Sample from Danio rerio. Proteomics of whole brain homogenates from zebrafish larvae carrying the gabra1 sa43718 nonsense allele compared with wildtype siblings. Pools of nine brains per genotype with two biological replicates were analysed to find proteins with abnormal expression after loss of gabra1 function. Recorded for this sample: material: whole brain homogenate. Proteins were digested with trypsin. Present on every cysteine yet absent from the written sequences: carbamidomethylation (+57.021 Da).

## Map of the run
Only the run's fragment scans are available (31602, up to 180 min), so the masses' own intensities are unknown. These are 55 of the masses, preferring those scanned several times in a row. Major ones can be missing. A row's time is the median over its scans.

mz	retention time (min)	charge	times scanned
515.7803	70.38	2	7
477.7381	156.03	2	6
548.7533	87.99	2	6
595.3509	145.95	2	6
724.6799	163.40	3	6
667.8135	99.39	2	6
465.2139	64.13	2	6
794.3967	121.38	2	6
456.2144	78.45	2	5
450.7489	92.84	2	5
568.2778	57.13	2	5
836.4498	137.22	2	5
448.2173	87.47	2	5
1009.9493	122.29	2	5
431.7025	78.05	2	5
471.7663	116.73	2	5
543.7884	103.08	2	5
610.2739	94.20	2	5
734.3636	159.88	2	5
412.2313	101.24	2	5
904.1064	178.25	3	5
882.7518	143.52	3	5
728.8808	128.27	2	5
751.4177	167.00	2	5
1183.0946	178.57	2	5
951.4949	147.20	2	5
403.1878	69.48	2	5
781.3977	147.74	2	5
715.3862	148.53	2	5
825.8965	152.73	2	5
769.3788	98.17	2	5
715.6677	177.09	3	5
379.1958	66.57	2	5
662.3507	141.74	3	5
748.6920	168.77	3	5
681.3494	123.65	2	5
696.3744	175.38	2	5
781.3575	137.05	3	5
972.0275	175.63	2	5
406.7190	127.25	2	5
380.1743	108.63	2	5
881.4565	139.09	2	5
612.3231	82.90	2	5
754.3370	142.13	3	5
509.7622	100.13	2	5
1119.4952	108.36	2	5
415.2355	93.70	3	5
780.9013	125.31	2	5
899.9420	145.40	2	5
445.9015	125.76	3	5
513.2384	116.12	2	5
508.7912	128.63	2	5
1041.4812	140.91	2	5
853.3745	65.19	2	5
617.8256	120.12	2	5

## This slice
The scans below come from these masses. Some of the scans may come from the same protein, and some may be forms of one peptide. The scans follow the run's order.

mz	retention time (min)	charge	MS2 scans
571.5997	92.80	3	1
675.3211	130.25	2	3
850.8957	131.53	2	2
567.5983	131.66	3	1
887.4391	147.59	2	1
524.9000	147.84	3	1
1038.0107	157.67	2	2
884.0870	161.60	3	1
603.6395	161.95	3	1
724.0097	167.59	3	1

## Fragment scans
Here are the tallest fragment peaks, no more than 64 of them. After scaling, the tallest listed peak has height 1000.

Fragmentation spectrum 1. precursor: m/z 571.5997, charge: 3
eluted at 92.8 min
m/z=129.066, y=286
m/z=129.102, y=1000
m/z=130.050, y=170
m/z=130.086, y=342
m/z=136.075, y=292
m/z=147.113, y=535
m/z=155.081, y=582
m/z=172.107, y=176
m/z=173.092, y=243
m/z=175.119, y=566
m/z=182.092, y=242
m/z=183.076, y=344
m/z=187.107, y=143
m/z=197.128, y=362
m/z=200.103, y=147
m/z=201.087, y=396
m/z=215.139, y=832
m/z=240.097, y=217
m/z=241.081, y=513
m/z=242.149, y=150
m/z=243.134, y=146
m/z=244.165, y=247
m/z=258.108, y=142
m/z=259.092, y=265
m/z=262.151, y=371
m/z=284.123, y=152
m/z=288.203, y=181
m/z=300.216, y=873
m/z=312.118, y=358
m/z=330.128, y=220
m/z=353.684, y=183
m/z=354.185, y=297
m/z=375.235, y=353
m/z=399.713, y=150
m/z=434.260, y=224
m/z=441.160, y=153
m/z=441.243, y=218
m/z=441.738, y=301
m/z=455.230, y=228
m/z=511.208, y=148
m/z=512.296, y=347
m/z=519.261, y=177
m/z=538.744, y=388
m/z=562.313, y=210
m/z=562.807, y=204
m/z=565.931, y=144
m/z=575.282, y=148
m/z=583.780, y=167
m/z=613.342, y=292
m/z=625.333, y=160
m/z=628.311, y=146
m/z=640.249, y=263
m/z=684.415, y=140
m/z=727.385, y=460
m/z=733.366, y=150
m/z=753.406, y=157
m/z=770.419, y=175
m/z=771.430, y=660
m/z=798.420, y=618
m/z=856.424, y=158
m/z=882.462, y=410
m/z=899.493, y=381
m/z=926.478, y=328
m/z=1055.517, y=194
Peak assignments: {"y1": 175.12, "y2": 262.15, "y3": 375.24, "y4": 512.30, "y5": 613.34, "y6": 727.39, "y7": 798.42, "y7^2+": 399.71, "y8": 926.48, "y9": 1055.52, "y11^2+": 628.31, "b2": 200.10, "y8-NH3^2+": 455.23, "y9-H2O^2+": 519.26, "y10-H2O^2+": 583.78, "b2-H2O": 182.09, "b2-NH3": 183.08, "b3-NH3": 312.12, "b4-NH3": 441.16, "b5-H2O": 511.21, "b6-H2O": 640.25, "a2": 172.11, "internal AEE": 330.13}
What it could be: {"QAEEAEEQANTHLSR": "99%"}
Source protein: a variant or close relative of Myosin, heavy polypeptide 1.1, skeletal muscle (myhz1.1, B8A568)

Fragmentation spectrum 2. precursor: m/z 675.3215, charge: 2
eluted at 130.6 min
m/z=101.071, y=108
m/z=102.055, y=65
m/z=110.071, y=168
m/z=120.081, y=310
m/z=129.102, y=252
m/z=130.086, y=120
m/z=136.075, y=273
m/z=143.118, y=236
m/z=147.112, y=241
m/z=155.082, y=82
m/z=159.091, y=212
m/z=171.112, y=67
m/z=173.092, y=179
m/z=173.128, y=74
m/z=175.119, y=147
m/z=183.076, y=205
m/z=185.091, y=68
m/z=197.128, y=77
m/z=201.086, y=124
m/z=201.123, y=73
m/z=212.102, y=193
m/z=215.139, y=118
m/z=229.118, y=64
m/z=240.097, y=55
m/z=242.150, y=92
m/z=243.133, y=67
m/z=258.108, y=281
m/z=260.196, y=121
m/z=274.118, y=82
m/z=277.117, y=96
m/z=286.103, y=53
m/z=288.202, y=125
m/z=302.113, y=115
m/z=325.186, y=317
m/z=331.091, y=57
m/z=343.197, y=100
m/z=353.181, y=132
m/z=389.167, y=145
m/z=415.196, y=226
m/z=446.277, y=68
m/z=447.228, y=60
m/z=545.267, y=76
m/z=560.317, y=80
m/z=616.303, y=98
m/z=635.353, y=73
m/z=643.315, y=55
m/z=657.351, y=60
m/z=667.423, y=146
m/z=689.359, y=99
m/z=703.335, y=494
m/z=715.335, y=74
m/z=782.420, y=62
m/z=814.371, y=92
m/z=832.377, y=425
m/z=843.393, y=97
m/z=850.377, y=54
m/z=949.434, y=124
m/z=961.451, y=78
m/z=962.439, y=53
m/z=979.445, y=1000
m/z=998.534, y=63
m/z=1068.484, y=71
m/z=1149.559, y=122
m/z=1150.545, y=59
Peak assignments: {"y4": 389.17, "y5": 545.27, "y6": 616.30, "y7": 703.34, "y8": 832.38, "y9": 979.45, "y11": 1149.56, "b2": 201.09, "b3": 258.11, "y8-H2O": 814.37, "b2-H2O": 183.08, "b3-H2O": 240.10, "b4-H2O": 353.18, "a1": 102.06, "a2": 173.09, "internal GI-CO": 143.12, "internal GI": 171.11, "internal PS": 185.09, "internal AGI": 242.15, "internal FE": 277.12, "immonium F": 120.08}
What it could be: {"EAGIFESARPSGE": "99%"}
Source protein: Cytochrome c oxidase subunit 6C (cox6c, Q6ZM23)

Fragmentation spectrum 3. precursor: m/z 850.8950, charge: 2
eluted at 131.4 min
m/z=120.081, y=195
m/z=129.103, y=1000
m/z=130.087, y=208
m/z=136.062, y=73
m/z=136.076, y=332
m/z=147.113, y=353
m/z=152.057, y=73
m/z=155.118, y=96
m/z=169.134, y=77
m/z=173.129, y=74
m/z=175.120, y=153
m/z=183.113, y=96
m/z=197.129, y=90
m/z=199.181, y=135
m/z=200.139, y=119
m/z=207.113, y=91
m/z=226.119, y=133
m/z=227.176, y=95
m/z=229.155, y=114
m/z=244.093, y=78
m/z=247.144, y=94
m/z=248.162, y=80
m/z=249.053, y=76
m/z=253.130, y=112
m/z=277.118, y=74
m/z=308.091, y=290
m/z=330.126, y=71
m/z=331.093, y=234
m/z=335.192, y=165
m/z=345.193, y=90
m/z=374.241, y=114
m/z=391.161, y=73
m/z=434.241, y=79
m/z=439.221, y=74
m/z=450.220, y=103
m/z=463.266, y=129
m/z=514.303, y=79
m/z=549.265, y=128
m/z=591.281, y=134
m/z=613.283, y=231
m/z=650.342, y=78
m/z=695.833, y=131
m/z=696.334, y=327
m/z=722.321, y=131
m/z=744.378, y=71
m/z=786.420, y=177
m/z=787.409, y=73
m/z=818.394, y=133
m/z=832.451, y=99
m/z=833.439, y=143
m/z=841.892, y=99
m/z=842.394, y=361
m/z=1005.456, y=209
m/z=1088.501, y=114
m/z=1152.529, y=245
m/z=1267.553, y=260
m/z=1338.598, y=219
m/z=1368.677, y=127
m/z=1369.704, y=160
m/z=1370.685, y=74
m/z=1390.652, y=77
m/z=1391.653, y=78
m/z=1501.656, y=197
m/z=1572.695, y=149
Peak assignments: {"y1": 147.11, "y2": 248.16, "y3": 335.19, "y4": 450.22, "y5": 613.28, "y7": 842.39, "y8": 1005.46, "y9": 1152.53, "y10": 1267.55, "y11": 1338.60, "y12": 1501.66, "y13": 1572.70, "b2": 200.14, "b4": 434.24, "b5": 549.27, "b6": 696.33, "b9": 1088.50, "y1-H2O": 129.10, "y1-NH3": 130.09, "b2-NH3": 183.11, "b3-H2O": 345.19, "prec-H2O^2+": 841.89, "immonium F": 120.08, "immonium Y": 136.08}
What it could be: {"KAYADFYTQYDSTK": "99%"}
Source protein: Cytochrome c oxidase subunit 6C (cox6c, Q6ZM23)

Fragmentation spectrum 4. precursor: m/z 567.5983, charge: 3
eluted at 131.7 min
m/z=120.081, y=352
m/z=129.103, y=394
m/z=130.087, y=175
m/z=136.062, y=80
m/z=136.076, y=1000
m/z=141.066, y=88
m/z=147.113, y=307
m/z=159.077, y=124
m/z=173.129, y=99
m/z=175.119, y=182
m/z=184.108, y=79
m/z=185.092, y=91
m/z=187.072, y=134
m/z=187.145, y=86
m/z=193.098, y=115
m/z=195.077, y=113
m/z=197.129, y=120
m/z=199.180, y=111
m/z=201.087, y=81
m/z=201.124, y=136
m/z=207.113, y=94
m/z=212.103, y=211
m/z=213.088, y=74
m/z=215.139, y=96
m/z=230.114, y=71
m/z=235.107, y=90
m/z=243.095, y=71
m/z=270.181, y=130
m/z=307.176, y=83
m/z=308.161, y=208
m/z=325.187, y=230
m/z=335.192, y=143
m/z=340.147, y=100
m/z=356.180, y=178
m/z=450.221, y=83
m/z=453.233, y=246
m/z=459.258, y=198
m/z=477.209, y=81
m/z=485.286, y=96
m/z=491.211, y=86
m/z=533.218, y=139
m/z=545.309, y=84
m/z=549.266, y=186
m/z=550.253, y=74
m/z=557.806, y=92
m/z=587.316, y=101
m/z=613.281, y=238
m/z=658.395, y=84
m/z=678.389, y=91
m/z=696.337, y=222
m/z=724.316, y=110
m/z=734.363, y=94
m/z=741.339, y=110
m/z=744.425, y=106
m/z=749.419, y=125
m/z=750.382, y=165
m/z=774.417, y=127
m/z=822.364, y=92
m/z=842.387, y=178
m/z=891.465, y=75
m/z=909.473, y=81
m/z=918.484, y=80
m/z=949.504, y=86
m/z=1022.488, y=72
Same neutral mass as scan 3, at another charge and at about the same time. The peaks in common include scan 3's b5, b6, y1, y3, y4, y5 and y7.
Peak assignments: {"y1": 147.11, "y3": 335.19, "y4": 450.22, "y5": 613.28, "y6": 741.34, "y7": 842.39, "b5": 549.27, "b6": 696.34, "y1-H2O": 129.10, "y1-NH3": 130.09, "y6-NH3": 724.32, "immonium F": 120.08, "immonium Y": 136.08}
What it could be: {"KAYADFYTQYDSTK": "99%"}
Source protein: Cytochrome c oxidase subunit 6C (cox6c, Q6ZM23)

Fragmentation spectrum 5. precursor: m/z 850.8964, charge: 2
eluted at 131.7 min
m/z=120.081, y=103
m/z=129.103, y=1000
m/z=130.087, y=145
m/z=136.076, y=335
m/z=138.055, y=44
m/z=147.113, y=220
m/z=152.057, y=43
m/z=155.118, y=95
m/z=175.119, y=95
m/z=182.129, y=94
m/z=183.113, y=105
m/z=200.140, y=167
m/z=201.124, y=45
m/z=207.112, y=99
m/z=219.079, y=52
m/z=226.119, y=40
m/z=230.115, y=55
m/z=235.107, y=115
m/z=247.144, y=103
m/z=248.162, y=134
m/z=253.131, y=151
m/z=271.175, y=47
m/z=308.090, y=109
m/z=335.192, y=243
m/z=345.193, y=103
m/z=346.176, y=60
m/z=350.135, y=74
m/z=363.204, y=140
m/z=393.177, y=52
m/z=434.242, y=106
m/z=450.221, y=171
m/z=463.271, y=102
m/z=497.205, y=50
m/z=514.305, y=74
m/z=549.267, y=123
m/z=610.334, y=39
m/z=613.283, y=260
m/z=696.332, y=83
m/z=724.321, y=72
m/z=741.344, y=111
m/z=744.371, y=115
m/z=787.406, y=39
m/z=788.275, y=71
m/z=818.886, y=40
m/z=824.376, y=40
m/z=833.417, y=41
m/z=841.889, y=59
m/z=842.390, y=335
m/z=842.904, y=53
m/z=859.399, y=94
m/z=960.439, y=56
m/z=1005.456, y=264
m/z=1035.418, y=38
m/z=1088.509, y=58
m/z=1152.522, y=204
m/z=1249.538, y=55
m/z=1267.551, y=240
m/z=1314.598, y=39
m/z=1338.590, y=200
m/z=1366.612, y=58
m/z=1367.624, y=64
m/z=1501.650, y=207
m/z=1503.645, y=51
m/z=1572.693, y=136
The same precursor as scan 3 and at about the same time. The peaks in common include scan 3's y5, y7, y8, y9, y10, y11, y12 and y13.
Peak assignments: {"y1": 147.11, "y2": 248.16, "y3": 335.19, "y4": 450.22, "y5": 613.28, "y6": 741.34, "y7": 842.39, "y8": 1005.46, "y9": 1152.52, "y10": 1267.55, "y11": 1338.59, "y12": 1501.65, "y13": 1572.69, "b2": 200.14, "b3": 363.20, "b4": 434.24, "b5": 549.27, "b6": 696.33, "b7": 859.40, "b8": 960.44, "b9": 1088.51, "b11": 1366.61, "y1-H2O": 129.10, "y1-NH3": 130.09, "y6-NH3": 724.32, "y7-H2O": 824.38, "y10-H2O": 1249.54, "b2-H2O": 182.13, "b2-NH3": 183.11, "b3-H2O": 345.19, "b3-NH3": 346.18, "prec-H2O^2+": 841.89, "internal AY-CO": 207.11, "internal TQ": 230.12, "internal AY": 235.11, "internal YAD": 350.14, "internal YTQ": 393.18, "internal YADF": 497.21, "immonium F": 120.08, "immonium Y": 136.08, "b11 isotope": 1367.62}
What it could be: {"KAYADFYTQYDSTK": "99%"}
Source protein: Cytochrome c oxidase subunit 6C (cox6c, Q6ZM23)

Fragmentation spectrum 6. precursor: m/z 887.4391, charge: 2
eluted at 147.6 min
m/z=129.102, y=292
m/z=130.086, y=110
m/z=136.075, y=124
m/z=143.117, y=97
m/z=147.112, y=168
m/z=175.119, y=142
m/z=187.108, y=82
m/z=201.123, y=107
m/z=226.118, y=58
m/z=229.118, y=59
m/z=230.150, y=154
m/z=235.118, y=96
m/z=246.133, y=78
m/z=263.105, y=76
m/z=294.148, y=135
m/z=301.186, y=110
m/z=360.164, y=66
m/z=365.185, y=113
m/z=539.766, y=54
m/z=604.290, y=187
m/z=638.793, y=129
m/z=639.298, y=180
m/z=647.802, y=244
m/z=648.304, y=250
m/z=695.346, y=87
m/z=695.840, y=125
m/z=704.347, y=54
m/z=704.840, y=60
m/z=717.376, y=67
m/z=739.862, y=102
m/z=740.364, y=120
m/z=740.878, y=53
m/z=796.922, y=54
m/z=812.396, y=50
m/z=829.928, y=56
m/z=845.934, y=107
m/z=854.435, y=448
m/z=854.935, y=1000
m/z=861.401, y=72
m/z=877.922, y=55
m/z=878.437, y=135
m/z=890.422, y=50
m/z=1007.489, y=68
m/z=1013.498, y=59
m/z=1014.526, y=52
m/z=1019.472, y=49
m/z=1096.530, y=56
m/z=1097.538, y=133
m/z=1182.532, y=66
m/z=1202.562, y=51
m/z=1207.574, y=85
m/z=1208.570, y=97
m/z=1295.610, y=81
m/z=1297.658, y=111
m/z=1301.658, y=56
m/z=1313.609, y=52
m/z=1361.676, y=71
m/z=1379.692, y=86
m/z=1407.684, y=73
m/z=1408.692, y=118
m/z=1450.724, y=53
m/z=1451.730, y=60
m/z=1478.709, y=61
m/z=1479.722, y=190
Peak assignments: {"y1": 147.11, "y2": 294.15, "y3": 365.19, "b2": 229.12, "b7": 878.44, "b8": 1007.49, "b9^2+": 539.77, "b10": 1207.57, "b10^2+": 604.29, "b11^2+": 647.80, "b12": 1407.68, "b12^2+": 704.35, "b13": 1478.71, "b13^2+": 739.86, "y1-H2O": 129.10, "y1-NH3": 130.09, "y2-CH4SO": 230.15, "y3-CH4SO": 301.19, "b11-H2O^2+": 638.79, "b11-NH3^2+": 639.30, "b12-H2O^2+": 695.35, "b12-NH3^2+": 695.84, "a2": 201.12, "a12": 1379.69, "a13": 1450.72, "prec-CH4SO^2+": 854.44, "prec-NH3^2+": 877.92, "b11^2+ isotope": 648.30, "b13^2+ isotope": 740.36, "prec-CH4SO^2+ isotope": 854.94, "b10 isotope": 1208.57, "b12 isotope": 1408.69, "a13 isotope": 1451.73, "b13 isotope": 1479.72}
What it could be: {"DLQHRLDEAESLAM[+15.9949]K selected as M+2": "99%"}
Source protein: a variant or close relative of Myosin, heavy polypeptide 1.1, skeletal muscle (myhz1.1, B8A568)

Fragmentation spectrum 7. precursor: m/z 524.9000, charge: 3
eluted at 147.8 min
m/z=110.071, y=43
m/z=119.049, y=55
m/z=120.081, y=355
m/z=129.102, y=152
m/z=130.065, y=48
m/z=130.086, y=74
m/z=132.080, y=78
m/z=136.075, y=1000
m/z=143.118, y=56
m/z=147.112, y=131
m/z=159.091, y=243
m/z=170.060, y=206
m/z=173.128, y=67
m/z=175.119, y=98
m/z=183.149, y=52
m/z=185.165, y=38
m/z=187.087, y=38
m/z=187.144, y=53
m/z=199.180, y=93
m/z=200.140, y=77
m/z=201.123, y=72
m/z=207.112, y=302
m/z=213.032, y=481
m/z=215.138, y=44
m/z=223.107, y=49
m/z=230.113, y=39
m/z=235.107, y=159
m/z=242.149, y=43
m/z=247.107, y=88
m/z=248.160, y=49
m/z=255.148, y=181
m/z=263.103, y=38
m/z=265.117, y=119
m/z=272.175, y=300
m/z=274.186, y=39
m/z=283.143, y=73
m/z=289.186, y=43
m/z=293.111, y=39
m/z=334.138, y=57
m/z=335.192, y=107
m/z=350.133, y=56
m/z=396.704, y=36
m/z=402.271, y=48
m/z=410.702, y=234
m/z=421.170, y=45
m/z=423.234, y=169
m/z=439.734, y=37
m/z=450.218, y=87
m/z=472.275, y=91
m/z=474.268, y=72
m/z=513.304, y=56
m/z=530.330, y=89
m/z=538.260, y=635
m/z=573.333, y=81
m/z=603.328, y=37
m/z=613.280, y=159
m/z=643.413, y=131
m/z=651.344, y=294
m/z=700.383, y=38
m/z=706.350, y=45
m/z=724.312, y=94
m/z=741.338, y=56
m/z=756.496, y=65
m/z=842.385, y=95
Relative to scan 4, this peptide measures about 128.09 Da lighter. Shared peaks include that scan's y1, y3, y4, y5, y6 and y7. Shifted by that mass: scan 4's b5 to 421.17 (b4 here).
Peak assignments: {"y1": 147.11, "y2": 248.16, "y3": 335.19, "y4": 450.22, "y5": 613.28, "y6": 741.34, "y7": 842.39, "b2": 235.11, "b4": 421.17, "y1-H2O": 129.10, "y1-NH3": 130.09, "y6-NH3": 724.31, "a2": 207.11, "internal ADF": 334.14, "internal YAD": 350.13, "immonium F": 120.08, "immonium Y": 136.08}
What it could be: {"AYADFYTQYDSTK": "99%"}
Source protein: Cytochrome c oxidase subunit 6C (cox6c, Q6ZM23)
Further peaks fit a co-eluting peptide: EYIIQLAAK, 2+, precursor 524.81. Ions: y3 289.19, b2 293.11, y4 402.27, y5 530.33, y6 643.41, y7 756.50

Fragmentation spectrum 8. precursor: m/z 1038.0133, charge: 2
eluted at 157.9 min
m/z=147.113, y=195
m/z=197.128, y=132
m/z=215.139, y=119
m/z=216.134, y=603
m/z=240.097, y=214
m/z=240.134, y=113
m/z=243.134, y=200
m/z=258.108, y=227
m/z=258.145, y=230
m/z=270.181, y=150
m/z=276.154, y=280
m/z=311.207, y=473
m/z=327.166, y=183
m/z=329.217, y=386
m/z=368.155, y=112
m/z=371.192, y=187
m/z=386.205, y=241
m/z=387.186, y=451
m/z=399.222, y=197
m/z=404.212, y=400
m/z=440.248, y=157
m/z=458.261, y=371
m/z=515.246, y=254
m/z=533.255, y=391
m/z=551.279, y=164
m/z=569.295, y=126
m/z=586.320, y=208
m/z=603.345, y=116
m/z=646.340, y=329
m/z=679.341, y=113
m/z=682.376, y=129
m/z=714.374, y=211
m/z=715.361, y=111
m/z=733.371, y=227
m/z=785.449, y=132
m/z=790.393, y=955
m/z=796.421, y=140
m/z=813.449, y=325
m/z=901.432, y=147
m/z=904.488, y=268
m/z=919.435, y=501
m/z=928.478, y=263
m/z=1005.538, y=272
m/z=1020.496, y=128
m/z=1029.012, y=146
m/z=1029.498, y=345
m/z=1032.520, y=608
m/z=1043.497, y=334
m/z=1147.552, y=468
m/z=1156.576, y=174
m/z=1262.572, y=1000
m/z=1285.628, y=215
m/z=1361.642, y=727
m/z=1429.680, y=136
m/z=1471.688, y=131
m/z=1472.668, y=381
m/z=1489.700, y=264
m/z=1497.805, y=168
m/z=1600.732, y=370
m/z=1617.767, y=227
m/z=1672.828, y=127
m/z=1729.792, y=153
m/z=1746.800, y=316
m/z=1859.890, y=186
Peak assignments: {"y1": 147.11, "y2": 276.15, "y3": 404.21, "y4": 533.26, "y5": 646.34, "y6": 733.37, "y7": 790.39, "y8": 919.44, "y9": 1032.52, "y10": 1147.55, "y11": 1262.57, "y12": 1361.64, "y13": 1489.70, "y14": 1617.77, "y15": 1746.80, "y16": 1859.89, "b2": 216.13, "b3": 329.22, "b4": 458.26, "b5": 586.32, "b6": 714.37, "b7": 813.45, "b8": 928.48, "b9": 1043.50, "b10": 1156.58, "b11": 1285.63, "b13": 1429.68, "y2-H2O": 258.15, "y3-H2O": 386.21, "y3-NH3": 387.19, "y4-H2O": 515.25, "y6-H2O": 715.36, "y8-H2O": 901.43, "y13-H2O": 1471.69, "y13-NH3": 1472.67, "y14-NH3": 1600.73, "b3-H2O": 311.21, "b4-H2O": 440.25, "b5-NH3": 569.30, "b7-NH3": 796.42, "a7": 785.45, "prec-H2O^2+": 1029.01, "prec-NH3^2+": 1029.50, "internal LE-CO": 215.14, "internal EQ-H2O": 240.10, "internal LE": 243.13, "internal EQ": 258.11, "internal LEQ": 371.19}
What it could be: {"SKLEQQVDDLEGSLEQEK": "99%"}
Source protein: a variant or close relative of Myosin, heavy polypeptide 1.1, skeletal muscle (myhz1.1, B8A568)

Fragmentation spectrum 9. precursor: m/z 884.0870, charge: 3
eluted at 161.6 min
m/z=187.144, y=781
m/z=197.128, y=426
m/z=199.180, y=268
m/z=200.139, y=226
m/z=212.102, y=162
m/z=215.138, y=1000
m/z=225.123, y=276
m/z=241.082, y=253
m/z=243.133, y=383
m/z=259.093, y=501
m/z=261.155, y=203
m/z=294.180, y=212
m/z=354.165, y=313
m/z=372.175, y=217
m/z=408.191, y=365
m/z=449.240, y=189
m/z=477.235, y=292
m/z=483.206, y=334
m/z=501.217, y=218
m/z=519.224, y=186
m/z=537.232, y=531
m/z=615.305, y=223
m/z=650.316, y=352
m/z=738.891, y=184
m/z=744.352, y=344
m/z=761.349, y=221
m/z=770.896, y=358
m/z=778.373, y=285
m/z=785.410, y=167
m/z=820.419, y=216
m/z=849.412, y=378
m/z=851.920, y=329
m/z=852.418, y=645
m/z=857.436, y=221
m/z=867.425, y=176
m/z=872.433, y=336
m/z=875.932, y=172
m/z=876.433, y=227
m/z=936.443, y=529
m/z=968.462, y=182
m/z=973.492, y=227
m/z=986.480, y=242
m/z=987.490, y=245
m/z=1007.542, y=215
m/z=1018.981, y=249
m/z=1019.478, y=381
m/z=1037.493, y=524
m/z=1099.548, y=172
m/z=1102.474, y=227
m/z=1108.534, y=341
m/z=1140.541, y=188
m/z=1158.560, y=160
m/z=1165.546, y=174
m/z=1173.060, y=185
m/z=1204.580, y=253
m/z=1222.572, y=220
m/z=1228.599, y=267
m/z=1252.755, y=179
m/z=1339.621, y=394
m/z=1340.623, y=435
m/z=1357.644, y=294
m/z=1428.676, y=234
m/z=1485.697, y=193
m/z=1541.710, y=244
Peak assignments: {"y2": 261.16, "y3": 408.19, "y4": 537.23, "y5": 650.32, "y6": 778.37, "y7": 849.41, "y8": 936.44, "y9": 1037.49, "y10": 1108.53, "y11": 1165.55, "y12": 1222.57, "y19^2+": 1018.98, "b2": 243.13, "b3": 372.18, "b4": 501.22, "b8": 986.48, "b9": 1099.55, "b10": 1228.60, "b11": 1357.64, "b12": 1428.68, "b13": 1485.70, "y4-H2O": 519.22, "y6-NH3": 761.35, "y7-CH4SO": 785.41, "y9-CH4SO": 973.49, "y9-H2O": 1019.48, "b2-H2O": 225.12, "b3-H2O": 354.17, "b4-H2O": 483.21, "b8-H2O": 968.46, "b11-H2O": 1339.62, "b11-NH3": 1340.62, "a2": 215.14, "internal EE-H2O": 241.08, "internal EE": 259.09, "b8 isotope": 987.49}
What it could be: {"ELEELSERLEEAGGATSAQIEM[+15.9949]NK": "50%", "ELEEISERLEEAGGATSAQIEM[+15.9949]NK": "50%"}
Source protein: a variant or close relative of Myosin, heavy polypeptide 1.1, skeletal muscle (myhz1.1, B8A568)

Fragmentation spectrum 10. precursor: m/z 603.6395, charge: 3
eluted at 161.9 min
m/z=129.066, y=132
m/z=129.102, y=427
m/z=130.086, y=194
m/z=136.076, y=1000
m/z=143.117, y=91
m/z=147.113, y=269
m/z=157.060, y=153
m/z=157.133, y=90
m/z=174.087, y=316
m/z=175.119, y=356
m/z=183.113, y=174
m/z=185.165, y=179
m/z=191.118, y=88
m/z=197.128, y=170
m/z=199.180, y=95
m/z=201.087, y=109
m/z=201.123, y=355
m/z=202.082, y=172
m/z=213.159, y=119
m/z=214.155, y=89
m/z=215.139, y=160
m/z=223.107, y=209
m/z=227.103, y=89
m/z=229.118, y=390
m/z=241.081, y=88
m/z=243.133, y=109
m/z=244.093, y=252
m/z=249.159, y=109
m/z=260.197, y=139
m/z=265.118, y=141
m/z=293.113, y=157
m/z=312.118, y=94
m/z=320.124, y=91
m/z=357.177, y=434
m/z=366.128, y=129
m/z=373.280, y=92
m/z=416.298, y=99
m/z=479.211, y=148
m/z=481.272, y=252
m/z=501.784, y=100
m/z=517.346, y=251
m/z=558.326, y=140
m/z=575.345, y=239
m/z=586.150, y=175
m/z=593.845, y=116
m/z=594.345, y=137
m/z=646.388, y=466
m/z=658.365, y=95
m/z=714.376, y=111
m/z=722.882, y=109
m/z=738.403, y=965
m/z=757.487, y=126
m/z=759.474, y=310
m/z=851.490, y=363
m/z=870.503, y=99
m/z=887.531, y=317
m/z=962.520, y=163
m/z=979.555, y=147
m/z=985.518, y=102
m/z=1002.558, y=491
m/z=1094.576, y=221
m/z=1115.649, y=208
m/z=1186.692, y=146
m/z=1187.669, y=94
Peak assignments: {"y1": 175.12, "y3": 416.30, "y4": 517.35, "y5": 646.39, "y6": 759.47, "y7": 887.53, "y8": 1002.56, "y8^2+": 501.78, "y9": 1115.65, "y9^2+": 558.33, "y10^2+": 593.85, "y11^2+": 658.37, "y12^2+": 722.88, "b2": 202.08, "y7-NH3": 870.50, "y12-NH3^2+": 714.38, "a2": 174.09, "internal LDQ": 357.18, "immonium Y": 136.08, "y10^2+ isotope": 594.35}
What it could be: {"NSYEEALDQLETLKR": "50%", "NSYEEALDQLETIKR": "50%"}
Source protein: a variant or close relative of Myosin, heavy polypeptide 1.1, skeletal muscle (myhz1.1, B8A568)

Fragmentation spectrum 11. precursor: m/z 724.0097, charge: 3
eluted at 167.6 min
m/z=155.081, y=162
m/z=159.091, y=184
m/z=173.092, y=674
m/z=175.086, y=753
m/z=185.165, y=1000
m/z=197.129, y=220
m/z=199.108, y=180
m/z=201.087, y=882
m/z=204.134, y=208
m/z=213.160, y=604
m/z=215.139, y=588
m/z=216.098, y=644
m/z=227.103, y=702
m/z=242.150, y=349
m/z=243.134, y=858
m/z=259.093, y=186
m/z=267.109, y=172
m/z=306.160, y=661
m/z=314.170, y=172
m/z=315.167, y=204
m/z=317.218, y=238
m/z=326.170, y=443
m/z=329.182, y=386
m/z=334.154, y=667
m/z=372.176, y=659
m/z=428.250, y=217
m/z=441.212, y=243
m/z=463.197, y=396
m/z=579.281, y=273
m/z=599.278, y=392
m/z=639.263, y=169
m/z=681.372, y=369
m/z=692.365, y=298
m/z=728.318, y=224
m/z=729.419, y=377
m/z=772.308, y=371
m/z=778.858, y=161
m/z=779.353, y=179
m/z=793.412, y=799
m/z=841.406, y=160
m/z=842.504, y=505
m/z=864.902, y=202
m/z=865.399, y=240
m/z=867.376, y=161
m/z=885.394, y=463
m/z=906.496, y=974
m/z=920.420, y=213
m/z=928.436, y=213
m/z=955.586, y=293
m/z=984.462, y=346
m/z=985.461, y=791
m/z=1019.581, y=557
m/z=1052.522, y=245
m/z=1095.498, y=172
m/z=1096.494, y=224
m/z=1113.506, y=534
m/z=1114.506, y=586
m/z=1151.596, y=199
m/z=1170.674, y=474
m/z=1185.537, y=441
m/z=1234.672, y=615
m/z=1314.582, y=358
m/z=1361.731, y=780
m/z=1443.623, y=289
Peak assignments: {"y2": 204.13, "y5": 599.28, "y6": 728.32, "y7": 841.41, "y8": 928.44, "y9": 985.46, "y10": 1114.51, "y11": 1185.54, "y12": 1314.58, "y13": 1443.62, "y14^2+": 778.86, "y16^2+": 864.90, "b2": 201.09, "b3": 314.17, "y3-H2O": 315.17, "y10-H2O": 1096.49, "y17-NH3^2+": 920.42, "a2": 173.09, "internal LEE": 372.18, "y14^2+ isotope": 779.35, "y16^2+ isotope": 865.40}
What it could be: {"AEIQTALEEAEGSLEHEEGK": "99%"}
Source protein: a variant or close relative of Myosin, heavy polypeptide 1.1, skeletal muscle (myhz1.1, B8A568)

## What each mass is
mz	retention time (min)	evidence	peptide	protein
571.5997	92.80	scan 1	QAEEAEEQANTHLSR	a variant or close relative of myhz1.1
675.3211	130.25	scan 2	EAGIFESARPSGE	cox6c
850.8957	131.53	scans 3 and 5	KAYADFYTQYDSTK	cox6c
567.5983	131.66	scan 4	KAYADFYTQYDSTK	cox6c
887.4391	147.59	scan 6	DLQHRLDEAESLAM[+15.9949]K selected as M+2	a variant or close relative of myhz1.1
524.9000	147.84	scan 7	AYADFYTQYDSTK	cox6c
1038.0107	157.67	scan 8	SKLEQQVDDLEGSLEQEK	a variant or close relative of myhz1.1
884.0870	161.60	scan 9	ELEELSERLEEAGGATSAQIEM[+15.9949]NK (I or L uncertain)	a variant or close relative of myhz1.1
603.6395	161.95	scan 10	NSYEEALDQLETLKR (I or L uncertain)	a variant or close relative of myhz1.1
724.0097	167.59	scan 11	AEIQTALEEAEGSLEHEEGK	a variant or close relative of myhz1.1

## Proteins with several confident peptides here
- Scans 1, 6, 8, 9, 10 and 11: 6 peptides of Myosin, heavy polypeptide 1.1, skeletal muscle (myhz1.1, B8A568) or of its close relatives.
- Scans 2, 3, 4, 5 and 7: 3 peptides of Cytochrome c oxidase subunit 6C (cox6c, Q6ZM23). These scans cover residues 44-57 and 64-76 of its 76 residues.